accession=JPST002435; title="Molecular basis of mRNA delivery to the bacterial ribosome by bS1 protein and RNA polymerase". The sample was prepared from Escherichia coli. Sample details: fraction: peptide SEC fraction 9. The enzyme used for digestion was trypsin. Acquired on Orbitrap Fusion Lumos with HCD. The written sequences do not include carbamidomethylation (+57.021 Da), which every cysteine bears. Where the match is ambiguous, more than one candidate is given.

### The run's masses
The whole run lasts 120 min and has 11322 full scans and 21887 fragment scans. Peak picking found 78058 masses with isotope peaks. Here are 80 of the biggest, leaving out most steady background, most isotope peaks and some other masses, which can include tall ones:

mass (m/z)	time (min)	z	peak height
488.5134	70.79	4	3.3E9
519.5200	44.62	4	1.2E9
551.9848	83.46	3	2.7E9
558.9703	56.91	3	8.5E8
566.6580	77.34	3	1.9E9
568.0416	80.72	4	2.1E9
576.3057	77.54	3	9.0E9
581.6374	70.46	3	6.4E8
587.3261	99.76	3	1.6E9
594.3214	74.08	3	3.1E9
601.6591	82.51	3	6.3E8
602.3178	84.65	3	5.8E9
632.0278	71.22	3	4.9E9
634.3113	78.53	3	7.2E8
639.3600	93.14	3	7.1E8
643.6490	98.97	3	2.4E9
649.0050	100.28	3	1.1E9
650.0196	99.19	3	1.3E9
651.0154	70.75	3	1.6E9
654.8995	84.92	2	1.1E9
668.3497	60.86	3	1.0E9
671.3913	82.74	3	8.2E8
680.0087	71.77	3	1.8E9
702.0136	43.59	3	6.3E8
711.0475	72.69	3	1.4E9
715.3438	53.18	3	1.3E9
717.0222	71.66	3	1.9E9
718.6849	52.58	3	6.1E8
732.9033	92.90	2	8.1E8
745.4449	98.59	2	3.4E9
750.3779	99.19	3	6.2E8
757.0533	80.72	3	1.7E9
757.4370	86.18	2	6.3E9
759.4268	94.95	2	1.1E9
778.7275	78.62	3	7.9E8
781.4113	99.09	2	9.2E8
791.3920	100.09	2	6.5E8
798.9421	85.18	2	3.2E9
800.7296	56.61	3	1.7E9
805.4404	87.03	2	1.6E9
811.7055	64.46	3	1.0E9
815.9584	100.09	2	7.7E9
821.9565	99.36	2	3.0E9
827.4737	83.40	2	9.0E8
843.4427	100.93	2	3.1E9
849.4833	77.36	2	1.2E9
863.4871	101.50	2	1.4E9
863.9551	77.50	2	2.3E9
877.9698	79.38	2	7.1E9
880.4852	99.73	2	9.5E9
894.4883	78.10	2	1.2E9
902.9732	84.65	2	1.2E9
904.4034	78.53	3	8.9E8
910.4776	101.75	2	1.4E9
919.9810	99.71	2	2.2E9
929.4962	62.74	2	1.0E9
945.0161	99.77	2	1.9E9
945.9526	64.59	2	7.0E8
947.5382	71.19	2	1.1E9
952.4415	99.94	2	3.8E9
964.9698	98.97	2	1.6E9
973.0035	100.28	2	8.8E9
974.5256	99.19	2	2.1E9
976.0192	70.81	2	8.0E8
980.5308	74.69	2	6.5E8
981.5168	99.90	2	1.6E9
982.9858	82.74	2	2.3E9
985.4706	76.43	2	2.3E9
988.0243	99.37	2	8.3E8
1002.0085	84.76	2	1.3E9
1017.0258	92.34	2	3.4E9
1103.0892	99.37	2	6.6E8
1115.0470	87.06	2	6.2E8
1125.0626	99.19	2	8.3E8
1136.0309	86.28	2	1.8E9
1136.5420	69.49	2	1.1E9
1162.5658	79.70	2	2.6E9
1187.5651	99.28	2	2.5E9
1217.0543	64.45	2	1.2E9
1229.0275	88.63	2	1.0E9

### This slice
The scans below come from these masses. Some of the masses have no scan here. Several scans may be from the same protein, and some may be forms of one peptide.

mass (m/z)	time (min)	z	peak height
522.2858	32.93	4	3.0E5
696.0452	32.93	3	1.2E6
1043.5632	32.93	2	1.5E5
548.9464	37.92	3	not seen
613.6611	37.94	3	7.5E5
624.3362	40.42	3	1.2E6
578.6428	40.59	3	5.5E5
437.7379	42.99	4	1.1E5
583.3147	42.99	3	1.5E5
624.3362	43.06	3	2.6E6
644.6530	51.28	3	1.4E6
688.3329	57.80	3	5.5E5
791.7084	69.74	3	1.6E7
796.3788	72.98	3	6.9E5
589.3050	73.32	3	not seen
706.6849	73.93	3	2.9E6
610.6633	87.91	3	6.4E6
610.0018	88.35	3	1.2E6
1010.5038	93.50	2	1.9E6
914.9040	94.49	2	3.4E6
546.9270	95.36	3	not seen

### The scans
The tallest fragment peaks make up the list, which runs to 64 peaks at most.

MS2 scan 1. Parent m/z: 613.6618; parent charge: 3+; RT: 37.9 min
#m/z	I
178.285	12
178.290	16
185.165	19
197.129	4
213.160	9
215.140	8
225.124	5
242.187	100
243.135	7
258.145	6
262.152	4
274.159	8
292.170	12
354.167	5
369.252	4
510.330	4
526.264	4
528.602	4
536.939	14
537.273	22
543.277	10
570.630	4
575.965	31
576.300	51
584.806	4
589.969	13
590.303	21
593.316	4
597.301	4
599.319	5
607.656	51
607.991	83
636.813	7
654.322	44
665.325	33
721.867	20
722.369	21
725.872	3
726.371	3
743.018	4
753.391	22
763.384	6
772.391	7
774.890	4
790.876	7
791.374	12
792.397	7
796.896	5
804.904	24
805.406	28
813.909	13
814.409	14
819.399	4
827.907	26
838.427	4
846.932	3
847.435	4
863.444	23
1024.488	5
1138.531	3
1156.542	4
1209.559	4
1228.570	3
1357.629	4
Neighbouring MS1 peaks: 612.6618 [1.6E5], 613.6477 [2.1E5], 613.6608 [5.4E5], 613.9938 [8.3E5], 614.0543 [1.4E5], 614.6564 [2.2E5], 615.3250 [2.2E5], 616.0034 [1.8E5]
ID: IVT(-h2o)TLGPATDRDNNLEK (0.50); IVTT(-h2o)LGPATDRDNNLEK (0.40)
The peaks do not settle the modification site.
Protein: Pyruvate kinase II (pykA, P21599)
Fragment matches, taking the likeliest candidate: 636.813 -> y11²⁺, 665.325 -> y12²⁺, 721.867 -> y13²⁺, 772.391 -> y14²⁺, 813.909 -> y15²⁺, 863.444 -> y16²⁺, 575.965 -> y16³⁺, 213.160 -> b2, 510.330 -> b5, 725.872 -> b14²⁺, 846.932 -> b16²⁺, 258.145 -> y2-H2O, 599.319 -> y5-H2O, 763.384 -> y14-H2O²⁺, 804.904 -> y15-H2O²⁺, 838.427 -> b16-NH3²⁺, 185.165 -> a2, 607.656 -> parent-H2O³⁺, 576.300 -> y16³⁺ iso1, 607.991 -> parent-H2O³⁺ iso1, 722.369 -> y13²⁺ iso1, 726.371 -> b14²⁺ iso1, 805.406 -> y15-H2O²⁺ iso1, 814.409 -> y15²⁺ iso1, 847.435 -> b16²⁺ iso1

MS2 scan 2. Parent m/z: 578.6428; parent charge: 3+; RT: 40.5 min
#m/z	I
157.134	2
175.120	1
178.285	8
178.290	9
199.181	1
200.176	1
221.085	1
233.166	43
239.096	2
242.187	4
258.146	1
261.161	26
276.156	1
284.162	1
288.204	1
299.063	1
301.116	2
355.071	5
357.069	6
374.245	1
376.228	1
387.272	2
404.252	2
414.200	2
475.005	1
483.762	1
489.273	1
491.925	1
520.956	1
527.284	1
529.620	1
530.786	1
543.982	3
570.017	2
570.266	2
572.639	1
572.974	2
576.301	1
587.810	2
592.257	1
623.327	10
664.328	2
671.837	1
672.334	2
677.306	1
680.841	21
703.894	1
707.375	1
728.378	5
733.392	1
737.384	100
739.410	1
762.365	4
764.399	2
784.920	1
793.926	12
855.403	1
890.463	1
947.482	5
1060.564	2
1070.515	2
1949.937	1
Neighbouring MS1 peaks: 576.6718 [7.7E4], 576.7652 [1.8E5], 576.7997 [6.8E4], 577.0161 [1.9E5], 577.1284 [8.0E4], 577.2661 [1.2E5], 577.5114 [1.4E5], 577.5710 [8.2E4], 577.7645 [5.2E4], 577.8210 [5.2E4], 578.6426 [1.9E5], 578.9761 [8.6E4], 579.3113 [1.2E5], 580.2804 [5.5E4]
ID: FLLDANLGKGEGDKEK (0.99)
Protein: Pyruvate kinase II (pykA, P21599)
Fragment matches: 276.156 -> y2, 404.252 -> y3, 576.301 -> y5, 762.365 -> y7, 890.463 -> y8, 947.482 -> y9, 1060.564 -> y10, 530.786 -> y10²⁺, 587.810 -> y11²⁺, 623.327 -> y12²⁺, 680.841 -> y13²⁺, 737.384 -> y14²⁺, 491.925 -> y14³⁺, 793.926 -> y15²⁺, 529.620 -> y15³⁺, 261.161 -> b2, 374.245 -> b3, 489.273 -> b4, 258.146 -> y2-H2O, 671.837 -> y13-H2O²⁺, 672.334 -> y13-NH3²⁺, 728.378 -> y14-H2O²⁺, 784.920 -> y15-H2O²⁺, 233.166 -> a2, 572.639 -> parent-H2O³⁺, 301.116 -> DAN internal, 414.200 -> LDAN internal, 572.974 -> parent-H2O³⁺ iso1

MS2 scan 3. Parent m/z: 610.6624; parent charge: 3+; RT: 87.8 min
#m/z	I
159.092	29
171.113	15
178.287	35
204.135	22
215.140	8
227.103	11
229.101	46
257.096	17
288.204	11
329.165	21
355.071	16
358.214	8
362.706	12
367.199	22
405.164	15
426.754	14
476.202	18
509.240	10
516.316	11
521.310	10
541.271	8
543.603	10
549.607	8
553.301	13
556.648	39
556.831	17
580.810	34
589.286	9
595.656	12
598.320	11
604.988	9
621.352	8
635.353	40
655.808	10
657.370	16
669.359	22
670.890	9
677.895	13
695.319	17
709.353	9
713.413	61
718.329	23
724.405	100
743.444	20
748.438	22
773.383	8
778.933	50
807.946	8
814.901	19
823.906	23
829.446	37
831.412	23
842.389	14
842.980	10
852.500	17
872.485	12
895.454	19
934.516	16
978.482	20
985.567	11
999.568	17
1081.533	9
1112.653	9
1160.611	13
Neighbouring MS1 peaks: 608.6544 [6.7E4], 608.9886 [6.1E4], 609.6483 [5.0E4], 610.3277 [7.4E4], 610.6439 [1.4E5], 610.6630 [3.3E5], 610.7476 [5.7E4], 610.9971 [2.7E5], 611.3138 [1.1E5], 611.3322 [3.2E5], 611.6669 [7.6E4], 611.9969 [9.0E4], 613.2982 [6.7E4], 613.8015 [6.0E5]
ID: QVLEQAPEWLNGFVAK via the M+1 peak (0.80); something else (0.20)
Protein: 4-diphosphocytidyl-2-C-methyl-D-erythritol kinase (ispE, P62616), if the peptide is right
Fragment matches: 521.310 -> y5, 635.353 -> y6, 748.438 -> y7, 934.516 -> y8, 1160.611 -> y10, 580.810 -> y10²⁺, 598.320 -> b5, 669.359 -> b6, 895.454 -> b8, 1081.533 -> b9, 159.092 -> imm(W)

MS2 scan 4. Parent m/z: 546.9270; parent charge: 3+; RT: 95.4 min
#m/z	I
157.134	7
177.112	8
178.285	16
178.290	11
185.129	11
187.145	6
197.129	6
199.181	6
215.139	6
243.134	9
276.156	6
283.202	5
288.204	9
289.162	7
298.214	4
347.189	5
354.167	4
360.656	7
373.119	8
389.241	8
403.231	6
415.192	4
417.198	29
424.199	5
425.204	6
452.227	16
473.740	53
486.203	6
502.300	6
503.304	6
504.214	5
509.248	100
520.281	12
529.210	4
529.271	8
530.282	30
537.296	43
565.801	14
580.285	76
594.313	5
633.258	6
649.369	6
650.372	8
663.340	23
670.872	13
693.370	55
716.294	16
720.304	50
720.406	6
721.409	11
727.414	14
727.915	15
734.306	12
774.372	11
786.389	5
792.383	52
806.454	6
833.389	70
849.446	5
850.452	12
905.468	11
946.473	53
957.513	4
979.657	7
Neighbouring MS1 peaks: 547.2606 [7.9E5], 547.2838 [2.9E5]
ID: ECTLETLEE(me)MLEK (0.90)
Protein: DNA-binding protein H-NS (hns, P0ACG0)
Fragment matches: 276.156 -> y2, 389.241 -> y3, 520.281 -> y4, 663.340 -> y5, 792.383 -> y6, 905.468 -> y7, 504.214 -> b4, 633.258 -> b5, 734.306 -> b6, 774.372 -> y6-H2O, 373.119 -> b3-H2O, 486.203 -> b4-H2O, 716.294 -> b6-H2O

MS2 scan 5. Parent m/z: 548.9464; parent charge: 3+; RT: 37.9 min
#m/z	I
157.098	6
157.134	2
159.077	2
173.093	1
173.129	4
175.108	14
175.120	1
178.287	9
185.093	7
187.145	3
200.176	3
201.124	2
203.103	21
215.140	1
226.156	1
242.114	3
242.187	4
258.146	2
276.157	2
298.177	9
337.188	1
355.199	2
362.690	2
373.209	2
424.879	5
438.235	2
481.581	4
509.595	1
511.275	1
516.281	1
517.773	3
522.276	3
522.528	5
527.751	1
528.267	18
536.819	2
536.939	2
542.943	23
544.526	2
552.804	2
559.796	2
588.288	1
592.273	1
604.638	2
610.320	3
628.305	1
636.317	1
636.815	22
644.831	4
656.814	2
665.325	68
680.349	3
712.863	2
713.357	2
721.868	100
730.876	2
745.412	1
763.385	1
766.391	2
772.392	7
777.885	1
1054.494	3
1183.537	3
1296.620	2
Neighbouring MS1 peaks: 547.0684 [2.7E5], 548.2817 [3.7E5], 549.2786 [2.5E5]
ID: TTLGPATDRDNNLEK (0.90)
Protein: Pyruvate kinase II (pykA, P21599)
Fragment matches: 276.157 -> y2, 588.288 -> y10²⁺, 636.815 -> y11²⁺, 665.325 -> y12²⁺, 721.868 -> y13²⁺, 481.581 -> y13³⁺, 772.392 -> y14²⁺, 203.103 -> b2, 373.209 -> b4, 258.146 -> y2-H2O, 628.305 -> y11-NH3²⁺, 656.814 -> y12-NH3²⁺, 712.863 -> y13-H2O²⁺, 713.357 -> y13-NH3²⁺, 763.385 -> y14-H2O²⁺, 185.093 -> b2-H2O, 298.177 -> b3-H2O, 355.199 -> b4-H2O, 175.108 -> a2, 542.943 -> parent-H2O³⁺, 173.093 -> AT internal, 187.145 -> TL-CO internal, 215.140 -> TL internal

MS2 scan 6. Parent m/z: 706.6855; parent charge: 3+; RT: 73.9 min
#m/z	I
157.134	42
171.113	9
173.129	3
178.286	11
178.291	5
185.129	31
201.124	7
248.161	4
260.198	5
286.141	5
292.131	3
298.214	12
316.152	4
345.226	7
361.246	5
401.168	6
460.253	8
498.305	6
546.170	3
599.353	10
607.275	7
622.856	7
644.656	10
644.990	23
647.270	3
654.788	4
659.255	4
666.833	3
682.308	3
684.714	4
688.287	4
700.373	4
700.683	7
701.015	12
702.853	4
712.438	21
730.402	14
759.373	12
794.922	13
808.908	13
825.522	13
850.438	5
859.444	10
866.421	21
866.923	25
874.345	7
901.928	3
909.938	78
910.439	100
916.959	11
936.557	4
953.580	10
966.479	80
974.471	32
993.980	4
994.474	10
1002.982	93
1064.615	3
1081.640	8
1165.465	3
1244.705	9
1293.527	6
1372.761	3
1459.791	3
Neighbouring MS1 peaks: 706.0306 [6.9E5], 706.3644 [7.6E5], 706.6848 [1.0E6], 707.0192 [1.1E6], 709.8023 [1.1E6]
ID: IGDDEESQYQQILTHLTK (0.99)
Protein: Putative DNA repair helicase RadD (radD, P33919)
Fragment matches: 248.161 -> y2, 361.246 -> y3, 498.305 -> y4, 599.353 -> y5, 712.438 -> y6, 825.522 -> y7, 953.580 -> y8, 1081.640 -> y9, 1244.705 -> y10, 622.856 -> y10²⁺, 1372.761 -> y11, 1459.791 -> y12, 730.402 -> y12²⁺, 794.922 -> y13²⁺, 859.444 -> y14²⁺, 916.959 -> y15²⁺, 974.471 -> y16²⁺, 1002.982 -> y17²⁺, 171.113 -> b2, 286.141 -> b3, 401.168 -> b4, 659.255 -> b6, 874.345 -> b8, 1165.465 -> b10, 1293.527 -> b11, 936.557 -> y8-NH3, 1064.615 -> y9-NH3, 850.438 -> y14-H2O²⁺, 993.980 -> y17-H2O²⁺, 994.474 -> y17-NH3²⁺, 700.683 -> parent-H2O³⁺, 701.015 -> parent-NH3³⁺

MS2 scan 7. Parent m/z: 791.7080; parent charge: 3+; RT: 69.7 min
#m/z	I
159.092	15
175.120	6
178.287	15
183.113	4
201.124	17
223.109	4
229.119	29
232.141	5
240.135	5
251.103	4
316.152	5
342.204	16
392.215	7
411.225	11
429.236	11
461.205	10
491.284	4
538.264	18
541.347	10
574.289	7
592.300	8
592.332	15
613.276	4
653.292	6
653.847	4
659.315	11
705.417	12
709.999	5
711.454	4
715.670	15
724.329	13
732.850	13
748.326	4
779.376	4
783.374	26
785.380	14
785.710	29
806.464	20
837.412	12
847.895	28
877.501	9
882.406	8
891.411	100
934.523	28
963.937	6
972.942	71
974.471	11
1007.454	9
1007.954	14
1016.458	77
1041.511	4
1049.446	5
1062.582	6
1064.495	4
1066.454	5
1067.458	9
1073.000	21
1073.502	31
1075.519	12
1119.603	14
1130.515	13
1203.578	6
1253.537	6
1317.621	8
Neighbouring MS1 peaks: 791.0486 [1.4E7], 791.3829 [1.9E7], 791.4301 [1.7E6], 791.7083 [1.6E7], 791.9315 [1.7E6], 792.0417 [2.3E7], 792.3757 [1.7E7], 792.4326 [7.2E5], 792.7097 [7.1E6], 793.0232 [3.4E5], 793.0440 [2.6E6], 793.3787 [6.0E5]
ID: LDLSYSETFNQTHLADAYER (0.99)
Protein: Glucose-6-phosphate 1-dehydrogenase (zwf, Q8XCJ6)
Fragment matches: 175.120 -> y1, 538.264 -> y4, 653.292 -> y5, 724.329 -> y6, 837.412 -> y7, 974.471 -> y8, 1075.519 -> y9, 1203.578 -> y10, 1317.621 -> y11, 659.315 -> y11²⁺, 732.850 -> y12²⁺, 783.374 -> y13²⁺, 847.895 -> y14²⁺, 891.411 -> y15²⁺, 972.942 -> y16²⁺, 1016.458 -> y17²⁺, 1073.000 -> y18²⁺, 715.670 -> y18³⁺, 1130.515 -> y19²⁺, 229.119 -> b2, 342.204 -> b3, 429.236 -> b4, 592.300 -> b5, 882.406 -> y15-H2O²⁺, 963.937 -> y16-H2O²⁺, 1007.454 -> y17-H2O²⁺, 1007.954 -> y17-NH3²⁺, 1064.495 -> y18-NH3²⁺, 411.225 -> b4-H2O, 574.289 -> b5-H2O, 201.124 -> a2, 785.710 -> parent-H2O³⁺, 223.109 -> SY-CO internal, 251.103 -> SY internal, 316.152 -> DLS internal, 1073.502 -> y18²⁺ iso1

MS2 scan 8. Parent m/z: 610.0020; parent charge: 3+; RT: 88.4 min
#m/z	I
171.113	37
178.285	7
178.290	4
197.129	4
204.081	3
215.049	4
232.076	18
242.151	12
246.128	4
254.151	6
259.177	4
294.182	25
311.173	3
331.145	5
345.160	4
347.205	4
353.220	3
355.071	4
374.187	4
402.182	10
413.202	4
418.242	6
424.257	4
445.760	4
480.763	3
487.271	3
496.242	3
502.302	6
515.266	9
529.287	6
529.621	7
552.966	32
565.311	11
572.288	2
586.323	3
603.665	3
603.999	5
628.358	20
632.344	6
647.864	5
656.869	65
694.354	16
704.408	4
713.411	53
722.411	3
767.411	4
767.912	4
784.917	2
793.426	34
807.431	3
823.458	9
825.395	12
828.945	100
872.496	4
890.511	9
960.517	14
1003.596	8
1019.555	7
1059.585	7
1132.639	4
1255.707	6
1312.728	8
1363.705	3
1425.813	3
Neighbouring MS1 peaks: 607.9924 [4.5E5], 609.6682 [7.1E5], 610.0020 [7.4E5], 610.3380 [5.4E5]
ID: ITPHIISQIMEFAATR (0.90)
Protein: Putative DNA repair helicase RadD (radD, P33919)
Fragment matches: 347.205 -> y3, 418.242 -> y4, 565.311 -> y5, 694.354 -> y6, 825.395 -> y7, 413.202 -> y7²⁺, 807.431 -> y14²⁺, 890.511 -> b8, 445.760 -> b8²⁺, 1003.596 -> b9, 502.302 -> b9²⁺, 632.344 -> b11²⁺, 197.129 -> b2-H2O, 294.182 -> b3-H2O, 872.496 -> b8-H2O, 767.912 -> b14-H2O²⁺, 603.999 -> parent-H2O³⁺
Looks chimeric with: AVACLGPVVHTLLSDFK/3 at m/z 609.67, with 171.113 -> b2, 242.151 -> b3, 402.182 -> b4, 496.242 -> y4, 515.266 -> b5, 572.288 -> b6, 722.411 -> y6, 823.458 -> y7, 960.517 -> y8, 1059.585 -> y9, 1255.707 -> y11, 1312.728 -> y12, 1425.813 -> y13

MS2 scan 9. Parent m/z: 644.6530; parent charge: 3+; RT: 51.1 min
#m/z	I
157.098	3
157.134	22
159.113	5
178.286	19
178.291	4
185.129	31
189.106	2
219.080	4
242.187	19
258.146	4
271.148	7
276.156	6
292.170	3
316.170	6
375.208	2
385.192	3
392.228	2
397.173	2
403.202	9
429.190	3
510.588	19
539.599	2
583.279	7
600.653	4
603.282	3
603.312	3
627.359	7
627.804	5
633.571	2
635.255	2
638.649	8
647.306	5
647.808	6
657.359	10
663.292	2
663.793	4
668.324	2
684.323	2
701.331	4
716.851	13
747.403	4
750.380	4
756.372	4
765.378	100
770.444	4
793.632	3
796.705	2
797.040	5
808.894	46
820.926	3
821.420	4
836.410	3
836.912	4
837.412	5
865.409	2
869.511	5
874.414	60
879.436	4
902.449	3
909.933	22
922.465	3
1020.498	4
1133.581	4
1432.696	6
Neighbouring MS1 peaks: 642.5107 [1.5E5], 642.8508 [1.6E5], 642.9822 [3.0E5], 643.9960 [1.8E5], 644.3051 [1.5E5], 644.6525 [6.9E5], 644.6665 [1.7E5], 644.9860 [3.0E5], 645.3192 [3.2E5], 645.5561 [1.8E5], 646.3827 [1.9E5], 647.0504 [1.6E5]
ID: IAMSPPSDLSADSIRDEK (0.99)
Protein: Glucose-6-phosphate 1-dehydrogenase (zwf, Q8XCJ6)
Fragment matches: 276.156 -> y2, 747.403 -> y6, 1020.498 -> y9, 1133.581 -> y10, 668.324 -> y12²⁺, 1432.696 -> y13, 716.851 -> y13²⁺, 765.378 -> y14²⁺, 808.894 -> y15²⁺, 539.599 -> y15³⁺, 874.414 -> y16²⁺, 583.279 -> y16³⁺, 909.933 -> y17²⁺, 185.129 -> b2, 316.170 -> b3, 403.202 -> b4, 258.146 -> y2-H2O, 756.372 -> y14-H2O²⁺, 865.409 -> y16-H2O²⁺, 385.192 -> b4-H2O, 157.134 -> a2, 375.208 -> a4, 638.649 -> parent-H2O³⁺, 219.080 -> MS internal, 397.173 -> PPSD internal

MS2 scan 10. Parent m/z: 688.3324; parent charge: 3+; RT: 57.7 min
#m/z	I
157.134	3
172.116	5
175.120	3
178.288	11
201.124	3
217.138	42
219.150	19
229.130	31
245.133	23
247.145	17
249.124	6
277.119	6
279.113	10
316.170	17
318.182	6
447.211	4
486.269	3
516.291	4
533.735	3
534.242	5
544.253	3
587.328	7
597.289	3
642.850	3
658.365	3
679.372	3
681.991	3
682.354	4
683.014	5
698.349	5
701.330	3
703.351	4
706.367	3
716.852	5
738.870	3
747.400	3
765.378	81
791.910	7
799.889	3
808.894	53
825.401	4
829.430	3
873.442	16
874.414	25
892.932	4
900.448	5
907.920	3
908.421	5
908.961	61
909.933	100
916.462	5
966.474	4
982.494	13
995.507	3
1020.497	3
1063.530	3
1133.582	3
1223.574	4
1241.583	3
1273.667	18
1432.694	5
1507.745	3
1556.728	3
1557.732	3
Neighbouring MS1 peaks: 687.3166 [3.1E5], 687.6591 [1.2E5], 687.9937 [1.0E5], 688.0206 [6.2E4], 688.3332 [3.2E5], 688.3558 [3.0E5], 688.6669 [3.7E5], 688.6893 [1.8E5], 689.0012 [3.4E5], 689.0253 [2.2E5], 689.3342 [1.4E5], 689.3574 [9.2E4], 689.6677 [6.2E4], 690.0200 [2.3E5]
Compared with scan 9, this peptide measures about 131.04 Da heavier. Shared peaks include that scan's y9, y10, y13, y13²⁺, y14²⁺, y15²⁺, y16²⁺ and y17²⁺. Moved by the same mass: that scan's b2 to 316.170 (b3 here), b3 to 447.211 (b4 here), b4 to 534.242 (b5 here).
ID: MIAMSPPSDLSADSIRDEK (0.99)
Protein: Glucose-6-phosphate 1-dehydrogenase (zwf, Q8XCJ6)
Fragment matches: 747.400 -> y6, 1020.497 -> y9, 1133.582 -> y10, 1432.694 -> y13, 716.852 -> y13²⁺, 765.378 -> y14²⁺, 808.894 -> y15²⁺, 874.414 -> y16²⁺, 909.933 -> y17²⁺, 966.474 -> y18²⁺, 245.133 -> b2, 316.170 -> b3, 447.211 -> b4, 534.242 -> b5, 799.889 -> y15-H2O²⁺, 217.138 -> a2, 201.124 -> LS internal, 597.289 -> PPSDLS internal

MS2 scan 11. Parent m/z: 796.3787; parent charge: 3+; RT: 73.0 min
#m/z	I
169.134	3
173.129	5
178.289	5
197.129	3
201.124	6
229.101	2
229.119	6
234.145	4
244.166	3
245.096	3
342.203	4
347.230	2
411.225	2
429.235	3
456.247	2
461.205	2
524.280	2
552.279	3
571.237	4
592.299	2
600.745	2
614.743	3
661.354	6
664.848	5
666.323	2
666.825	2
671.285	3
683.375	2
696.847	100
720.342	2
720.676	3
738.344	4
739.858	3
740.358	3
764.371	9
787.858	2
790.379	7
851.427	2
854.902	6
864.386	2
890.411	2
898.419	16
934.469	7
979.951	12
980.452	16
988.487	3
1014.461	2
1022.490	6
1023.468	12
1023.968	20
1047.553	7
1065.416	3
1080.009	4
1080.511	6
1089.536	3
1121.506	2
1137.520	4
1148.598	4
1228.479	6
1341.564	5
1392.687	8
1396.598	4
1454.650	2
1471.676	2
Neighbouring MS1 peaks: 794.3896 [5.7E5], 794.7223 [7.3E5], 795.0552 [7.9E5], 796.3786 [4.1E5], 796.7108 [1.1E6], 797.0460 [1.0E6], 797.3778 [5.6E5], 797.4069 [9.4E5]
Relative to scan 7, this peptide measures about 14.01 Da heavier. Recurring here: that scan's b2, b3, b4 and b5. Moved by the same mass: that scan's y4 to 552.279, y6 to 738.344, y7 to 851.427, y8 to 988.487, y9 to 1089.536.
ID: LDLSYSETFNQTHLADAYE(me)R (0.80); something else (0.20)
Protein: Glucose-6-phosphate 1-dehydrogenase (zwf, Q8XCJ6), if the peptide is right
Fragment matches: 552.279 -> y4, 738.344 -> y6, 851.427 -> y7, 988.487 -> y8, 1089.536 -> y9, 666.323 -> y11²⁺, 739.858 -> y12²⁺, 790.379 -> y13²⁺, 854.902 -> y14²⁺, 898.419 -> y15²⁺, 979.951 -> y16²⁺, 1023.468 -> y17²⁺, 1080.009 -> y18²⁺, 720.342 -> y18³⁺, 1137.520 -> y19²⁺, 229.119 -> b2, 342.203 -> b3, 429.235 -> b4, 592.299 -> b5, 1014.461 -> y17-H2O²⁺, 411.225 -> b4-H2O, 201.124 -> a2, 666.825 -> y11²⁺ iso1, 720.676 -> y18³⁺ iso1, 740.358 -> y12²⁺ iso1, 980.452 -> y16²⁺ iso1, 1023.968 -> y17²⁺ iso1, 1080.511 -> y18²⁺ iso1

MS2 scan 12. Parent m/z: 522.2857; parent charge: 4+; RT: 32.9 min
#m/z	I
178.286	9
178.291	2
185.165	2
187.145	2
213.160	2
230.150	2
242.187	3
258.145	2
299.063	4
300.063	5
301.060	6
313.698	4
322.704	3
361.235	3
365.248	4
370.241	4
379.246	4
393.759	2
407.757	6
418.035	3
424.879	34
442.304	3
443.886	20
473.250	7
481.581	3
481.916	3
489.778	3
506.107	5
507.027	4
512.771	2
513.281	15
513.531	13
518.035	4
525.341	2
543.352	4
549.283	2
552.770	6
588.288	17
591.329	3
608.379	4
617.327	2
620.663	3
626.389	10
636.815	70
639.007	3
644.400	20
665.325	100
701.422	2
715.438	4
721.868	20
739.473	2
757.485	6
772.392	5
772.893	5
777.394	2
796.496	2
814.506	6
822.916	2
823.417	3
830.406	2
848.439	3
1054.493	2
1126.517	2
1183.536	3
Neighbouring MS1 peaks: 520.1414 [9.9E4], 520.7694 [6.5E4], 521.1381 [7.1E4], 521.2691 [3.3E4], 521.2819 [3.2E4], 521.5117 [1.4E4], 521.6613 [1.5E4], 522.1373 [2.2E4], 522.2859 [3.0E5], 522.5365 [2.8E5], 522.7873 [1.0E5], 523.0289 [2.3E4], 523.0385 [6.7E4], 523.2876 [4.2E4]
Against scan 5, the neutral mass is about 441.30 Da heavier. Recurring here: that scan's y10²⁺, y11²⁺, y12²⁺, y13²⁺, y13³⁺ and y14²⁺. Shifted by that mass: that scan's b2 to 644.400 (b6 here), b4 to 814.506 (b8 here).
ID: TKIVTTLGPATDRDNNLEK (0.99)
Protein: Pyruvate kinase II (pykA, P21599)
Fragment matches: 617.327 -> y5, 552.770 -> y9²⁺, 588.288 -> y10²⁺, 636.815 -> y11²⁺, 424.879 -> y11³⁺, 665.325 -> y12²⁺, 443.886 -> y12³⁺, 721.868 -> y13²⁺, 481.581 -> y13³⁺, 772.392 -> y14²⁺, 822.916 -> y15²⁺, 230.150 -> b2, 442.304 -> b4, 543.352 -> b5, 644.400 -> b6, 322.704 -> b6²⁺, 757.485 -> b7, 379.246 -> b7²⁺, 814.506 -> b8, 407.757 -> b8²⁺, 258.145 -> y2-H2O, 525.341 -> b5-H2O, 626.389 -> b6-H2O, 313.698 -> b6-H2O²⁺, 739.473 -> b7-H2O, 370.241 -> b7-H2O²⁺, 796.496 -> b8-H2O, 591.329 -> b12-NH3²⁺, 185.165 -> IV-CO internal, 213.160 -> IV internal, 242.187 -> KI internal, 481.916 -> y13³⁺ iso1, 772.893 -> y14²⁺ iso1, 823.417 -> y15²⁺ iso1

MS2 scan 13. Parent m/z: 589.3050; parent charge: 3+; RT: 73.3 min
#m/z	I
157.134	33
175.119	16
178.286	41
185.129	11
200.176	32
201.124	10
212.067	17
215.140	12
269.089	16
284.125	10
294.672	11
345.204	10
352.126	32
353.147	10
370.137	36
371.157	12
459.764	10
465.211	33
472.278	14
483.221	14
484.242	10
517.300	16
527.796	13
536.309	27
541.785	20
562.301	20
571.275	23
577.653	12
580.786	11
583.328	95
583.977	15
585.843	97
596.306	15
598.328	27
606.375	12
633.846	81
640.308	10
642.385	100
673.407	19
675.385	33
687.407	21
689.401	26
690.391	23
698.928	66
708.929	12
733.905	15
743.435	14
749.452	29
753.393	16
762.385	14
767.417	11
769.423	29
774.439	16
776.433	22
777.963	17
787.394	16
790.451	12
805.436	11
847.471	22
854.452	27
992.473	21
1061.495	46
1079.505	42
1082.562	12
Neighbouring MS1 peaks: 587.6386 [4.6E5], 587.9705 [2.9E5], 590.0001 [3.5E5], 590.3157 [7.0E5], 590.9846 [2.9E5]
ID: (pyro)-QLTHVLSDDSVAEQLK (0.90)
Protein: Multiphosphoryl transfer protein (fruB, P69812)
Fragment matches: 517.300 -> y4, 294.672 -> y5²⁺, 687.407 -> y6, 774.439 -> y7, 562.301 -> b5, 675.385 -> b6, 992.473 -> b9, 1079.505 -> b10, 762.385 -> y14-H2O²⁺, 1061.495 -> b10-H2O, 580.786 -> b11-H2O²⁺

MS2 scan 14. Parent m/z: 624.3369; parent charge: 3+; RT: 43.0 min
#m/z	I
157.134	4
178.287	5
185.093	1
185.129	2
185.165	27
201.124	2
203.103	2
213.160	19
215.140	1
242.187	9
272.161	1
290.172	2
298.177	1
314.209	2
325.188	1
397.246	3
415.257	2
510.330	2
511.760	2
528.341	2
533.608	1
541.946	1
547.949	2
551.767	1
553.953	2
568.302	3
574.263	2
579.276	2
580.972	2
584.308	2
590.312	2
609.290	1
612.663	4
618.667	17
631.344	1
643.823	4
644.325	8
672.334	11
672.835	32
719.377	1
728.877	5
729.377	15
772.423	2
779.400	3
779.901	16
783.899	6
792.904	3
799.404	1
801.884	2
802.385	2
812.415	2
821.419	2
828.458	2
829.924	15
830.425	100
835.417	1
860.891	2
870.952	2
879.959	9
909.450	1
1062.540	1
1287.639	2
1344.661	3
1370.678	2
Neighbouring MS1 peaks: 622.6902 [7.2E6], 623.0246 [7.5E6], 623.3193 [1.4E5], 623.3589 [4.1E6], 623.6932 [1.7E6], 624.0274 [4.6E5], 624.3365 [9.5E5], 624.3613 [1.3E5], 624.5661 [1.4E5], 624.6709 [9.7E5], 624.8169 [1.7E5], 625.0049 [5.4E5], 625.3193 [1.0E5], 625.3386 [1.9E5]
ID: IVTTLGPATDRDNNLE(me)K (0.40); something else (0.60)
Protein: Pyruvate kinase II (pykA, P21599), if the peptide is right
Fragment matches: 290.172 -> y2, 631.344 -> y5, 643.823 -> y11²⁺, 672.334 -> y12²⁺, 728.877 -> y13²⁺, 779.400 -> y14²⁺, 829.924 -> y15²⁺, 213.160 -> b2, 314.209 -> b3, 415.257 -> b4, 528.341 -> b5, 272.161 -> y2-H2O, 821.419 -> y15-NH3²⁺, 870.952 -> y16-NH3²⁺, 397.246 -> b4-H2O, 510.330 -> b5-H2O, 185.165 -> a2

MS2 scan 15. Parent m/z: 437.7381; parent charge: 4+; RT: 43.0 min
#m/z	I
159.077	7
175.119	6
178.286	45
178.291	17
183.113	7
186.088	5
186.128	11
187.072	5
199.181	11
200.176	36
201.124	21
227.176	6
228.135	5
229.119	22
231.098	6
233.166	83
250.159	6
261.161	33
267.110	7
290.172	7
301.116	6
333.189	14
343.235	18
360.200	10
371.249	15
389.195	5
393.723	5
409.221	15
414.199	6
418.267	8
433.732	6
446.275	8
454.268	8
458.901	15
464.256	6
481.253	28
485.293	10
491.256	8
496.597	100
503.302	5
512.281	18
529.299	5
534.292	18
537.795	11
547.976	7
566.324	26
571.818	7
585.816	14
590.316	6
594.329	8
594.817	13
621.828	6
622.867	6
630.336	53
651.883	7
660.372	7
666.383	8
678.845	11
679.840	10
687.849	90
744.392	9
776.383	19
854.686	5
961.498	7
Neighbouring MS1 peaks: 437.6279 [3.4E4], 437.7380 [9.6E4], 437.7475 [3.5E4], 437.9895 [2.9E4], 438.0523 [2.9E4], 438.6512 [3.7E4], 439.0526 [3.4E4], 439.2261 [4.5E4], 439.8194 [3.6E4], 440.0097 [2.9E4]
Against scan 2, the neutral mass is about 14.02 Da heavier. Recurring here: scan 2's b2. Shifted by that mass: that scan's y2 to 290.172, y3 to 418.267, y5 to 590.316, y7 to 776.383, y9 to 961.498.
ID: FLLDANLGKGEGDKE(me)K (0.85); something else (0.15)
Protein: Pyruvate kinase II (pykA, P21599)
Fragment matches: 290.172 -> y2, 418.267 -> y3, 590.316 -> y5, 776.383 -> y7, 961.498 -> y9, 481.253 -> y9²⁺, 537.795 -> y10²⁺, 594.817 -> y11²⁺, 630.336 -> y12²⁺, 687.849 -> y13²⁺, 458.901 -> y13³⁺, 744.392 -> y14²⁺, 496.597 -> y14³⁺, 534.292 -> y15³⁺, 261.161 -> b2, 201.124 -> y3-NH3²⁺, 585.816 -> y11-H2O²⁺, 621.828 -> y12-NH3²⁺, 678.845 -> y13-H2O²⁺, 233.166 -> a2, 159.077 -> DA-CO internal, 186.088 -> AN internal, 187.072 -> DA internal, 199.181 -> LL-CO internal, 227.176 -> LL internal, 228.135 -> NL internal, 229.119 -> LD internal, 301.116 -> DAN internal, 414.199 -> LDAN internal

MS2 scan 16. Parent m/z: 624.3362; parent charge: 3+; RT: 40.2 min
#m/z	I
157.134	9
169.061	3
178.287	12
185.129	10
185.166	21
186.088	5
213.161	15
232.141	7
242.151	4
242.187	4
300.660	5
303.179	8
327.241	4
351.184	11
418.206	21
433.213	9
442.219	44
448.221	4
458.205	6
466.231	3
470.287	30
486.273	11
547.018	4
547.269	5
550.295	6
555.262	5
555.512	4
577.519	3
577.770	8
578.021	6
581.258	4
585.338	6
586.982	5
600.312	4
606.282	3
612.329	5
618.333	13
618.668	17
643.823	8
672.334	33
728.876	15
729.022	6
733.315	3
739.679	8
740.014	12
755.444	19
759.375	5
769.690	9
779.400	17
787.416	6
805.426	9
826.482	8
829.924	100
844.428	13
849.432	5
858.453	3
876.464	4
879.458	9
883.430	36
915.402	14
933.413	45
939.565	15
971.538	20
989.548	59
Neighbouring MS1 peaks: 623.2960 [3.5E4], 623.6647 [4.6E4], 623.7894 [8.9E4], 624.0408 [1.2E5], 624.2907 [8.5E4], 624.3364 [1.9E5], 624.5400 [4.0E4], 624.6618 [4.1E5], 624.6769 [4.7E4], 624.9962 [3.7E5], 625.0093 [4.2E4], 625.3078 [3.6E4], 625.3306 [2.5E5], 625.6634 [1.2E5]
ID: no peptide assigned

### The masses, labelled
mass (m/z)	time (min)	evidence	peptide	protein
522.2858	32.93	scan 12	TKIVTTLGPATDRDNNLEK	pykA
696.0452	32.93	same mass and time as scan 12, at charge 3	TKIVTTLGPATDRDNNLEK	pykA
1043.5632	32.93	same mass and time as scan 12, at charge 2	TKIVTTLGPATDRDNNLEK	pykA
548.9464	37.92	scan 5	TTLGPATDRDNNLEK	pykA
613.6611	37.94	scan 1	IVT(-h2o)TLGPATDRDNNLEK (site uncertain)	pykA
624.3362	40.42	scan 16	unknown	-
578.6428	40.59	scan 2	FLLDANLGKGEGDKEK	pykA
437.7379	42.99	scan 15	FLLDANLGKGEGDKE(me)K	pykA
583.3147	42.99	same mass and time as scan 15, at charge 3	FLLDANLGKGEGDKE(me)K	pykA
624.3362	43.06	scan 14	IVTTLGPATDRDNNLE(me)K (only a guess)	pykA, if the peptide is right
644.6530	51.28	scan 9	IAMSPPSDLSADSIRDEK	zwf
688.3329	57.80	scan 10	MIAMSPPSDLSADSIRDEK	zwf
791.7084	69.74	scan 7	LDLSYSETFNQTHLADAYER	zwf
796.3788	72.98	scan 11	LDLSYSETFNQTHLADAYE(me)R (uncertain)	zwf, if the peptide is right
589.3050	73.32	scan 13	(pyro)-QLTHVLSDDSVAEQLK	fruB
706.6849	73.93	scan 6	IGDDEESQYQQILTHLTK	radD
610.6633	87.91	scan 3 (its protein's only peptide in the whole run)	QVLEQAPEWLNGFVAK via the M+1 peak (uncertain)	ispE, if the peptide is right (rests on one peptide)
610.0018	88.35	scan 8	ITPHIISQIMEFAATR	radD
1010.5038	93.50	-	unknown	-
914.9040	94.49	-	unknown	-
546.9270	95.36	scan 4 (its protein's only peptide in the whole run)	ECTLETLEE(me)MLEK	hns (rests on one peptide)

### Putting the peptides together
- Scans 1, 2, 5, 12 and 15: 4 peptides of Pyruvate kinase II (pykA, P21599). These scans cover residues 8-26 and 94-109 of its 480 residues. Scan 14 may belong here too.
- Scans 6 and 8: 2 peptides of Putative DNA repair helicase RadD (radD, P33919). These scans cover residues 122-139 and 237-252 of its 586 residues.
- Scans 7, 9 and 10: 3 peptides of Glucose-6-phosphate 1-dehydrogenase (zwf, Q8XCJ6). These scans cover residues 246-264 and 404-423 of its 491 residues. Scan 11 may belong here too.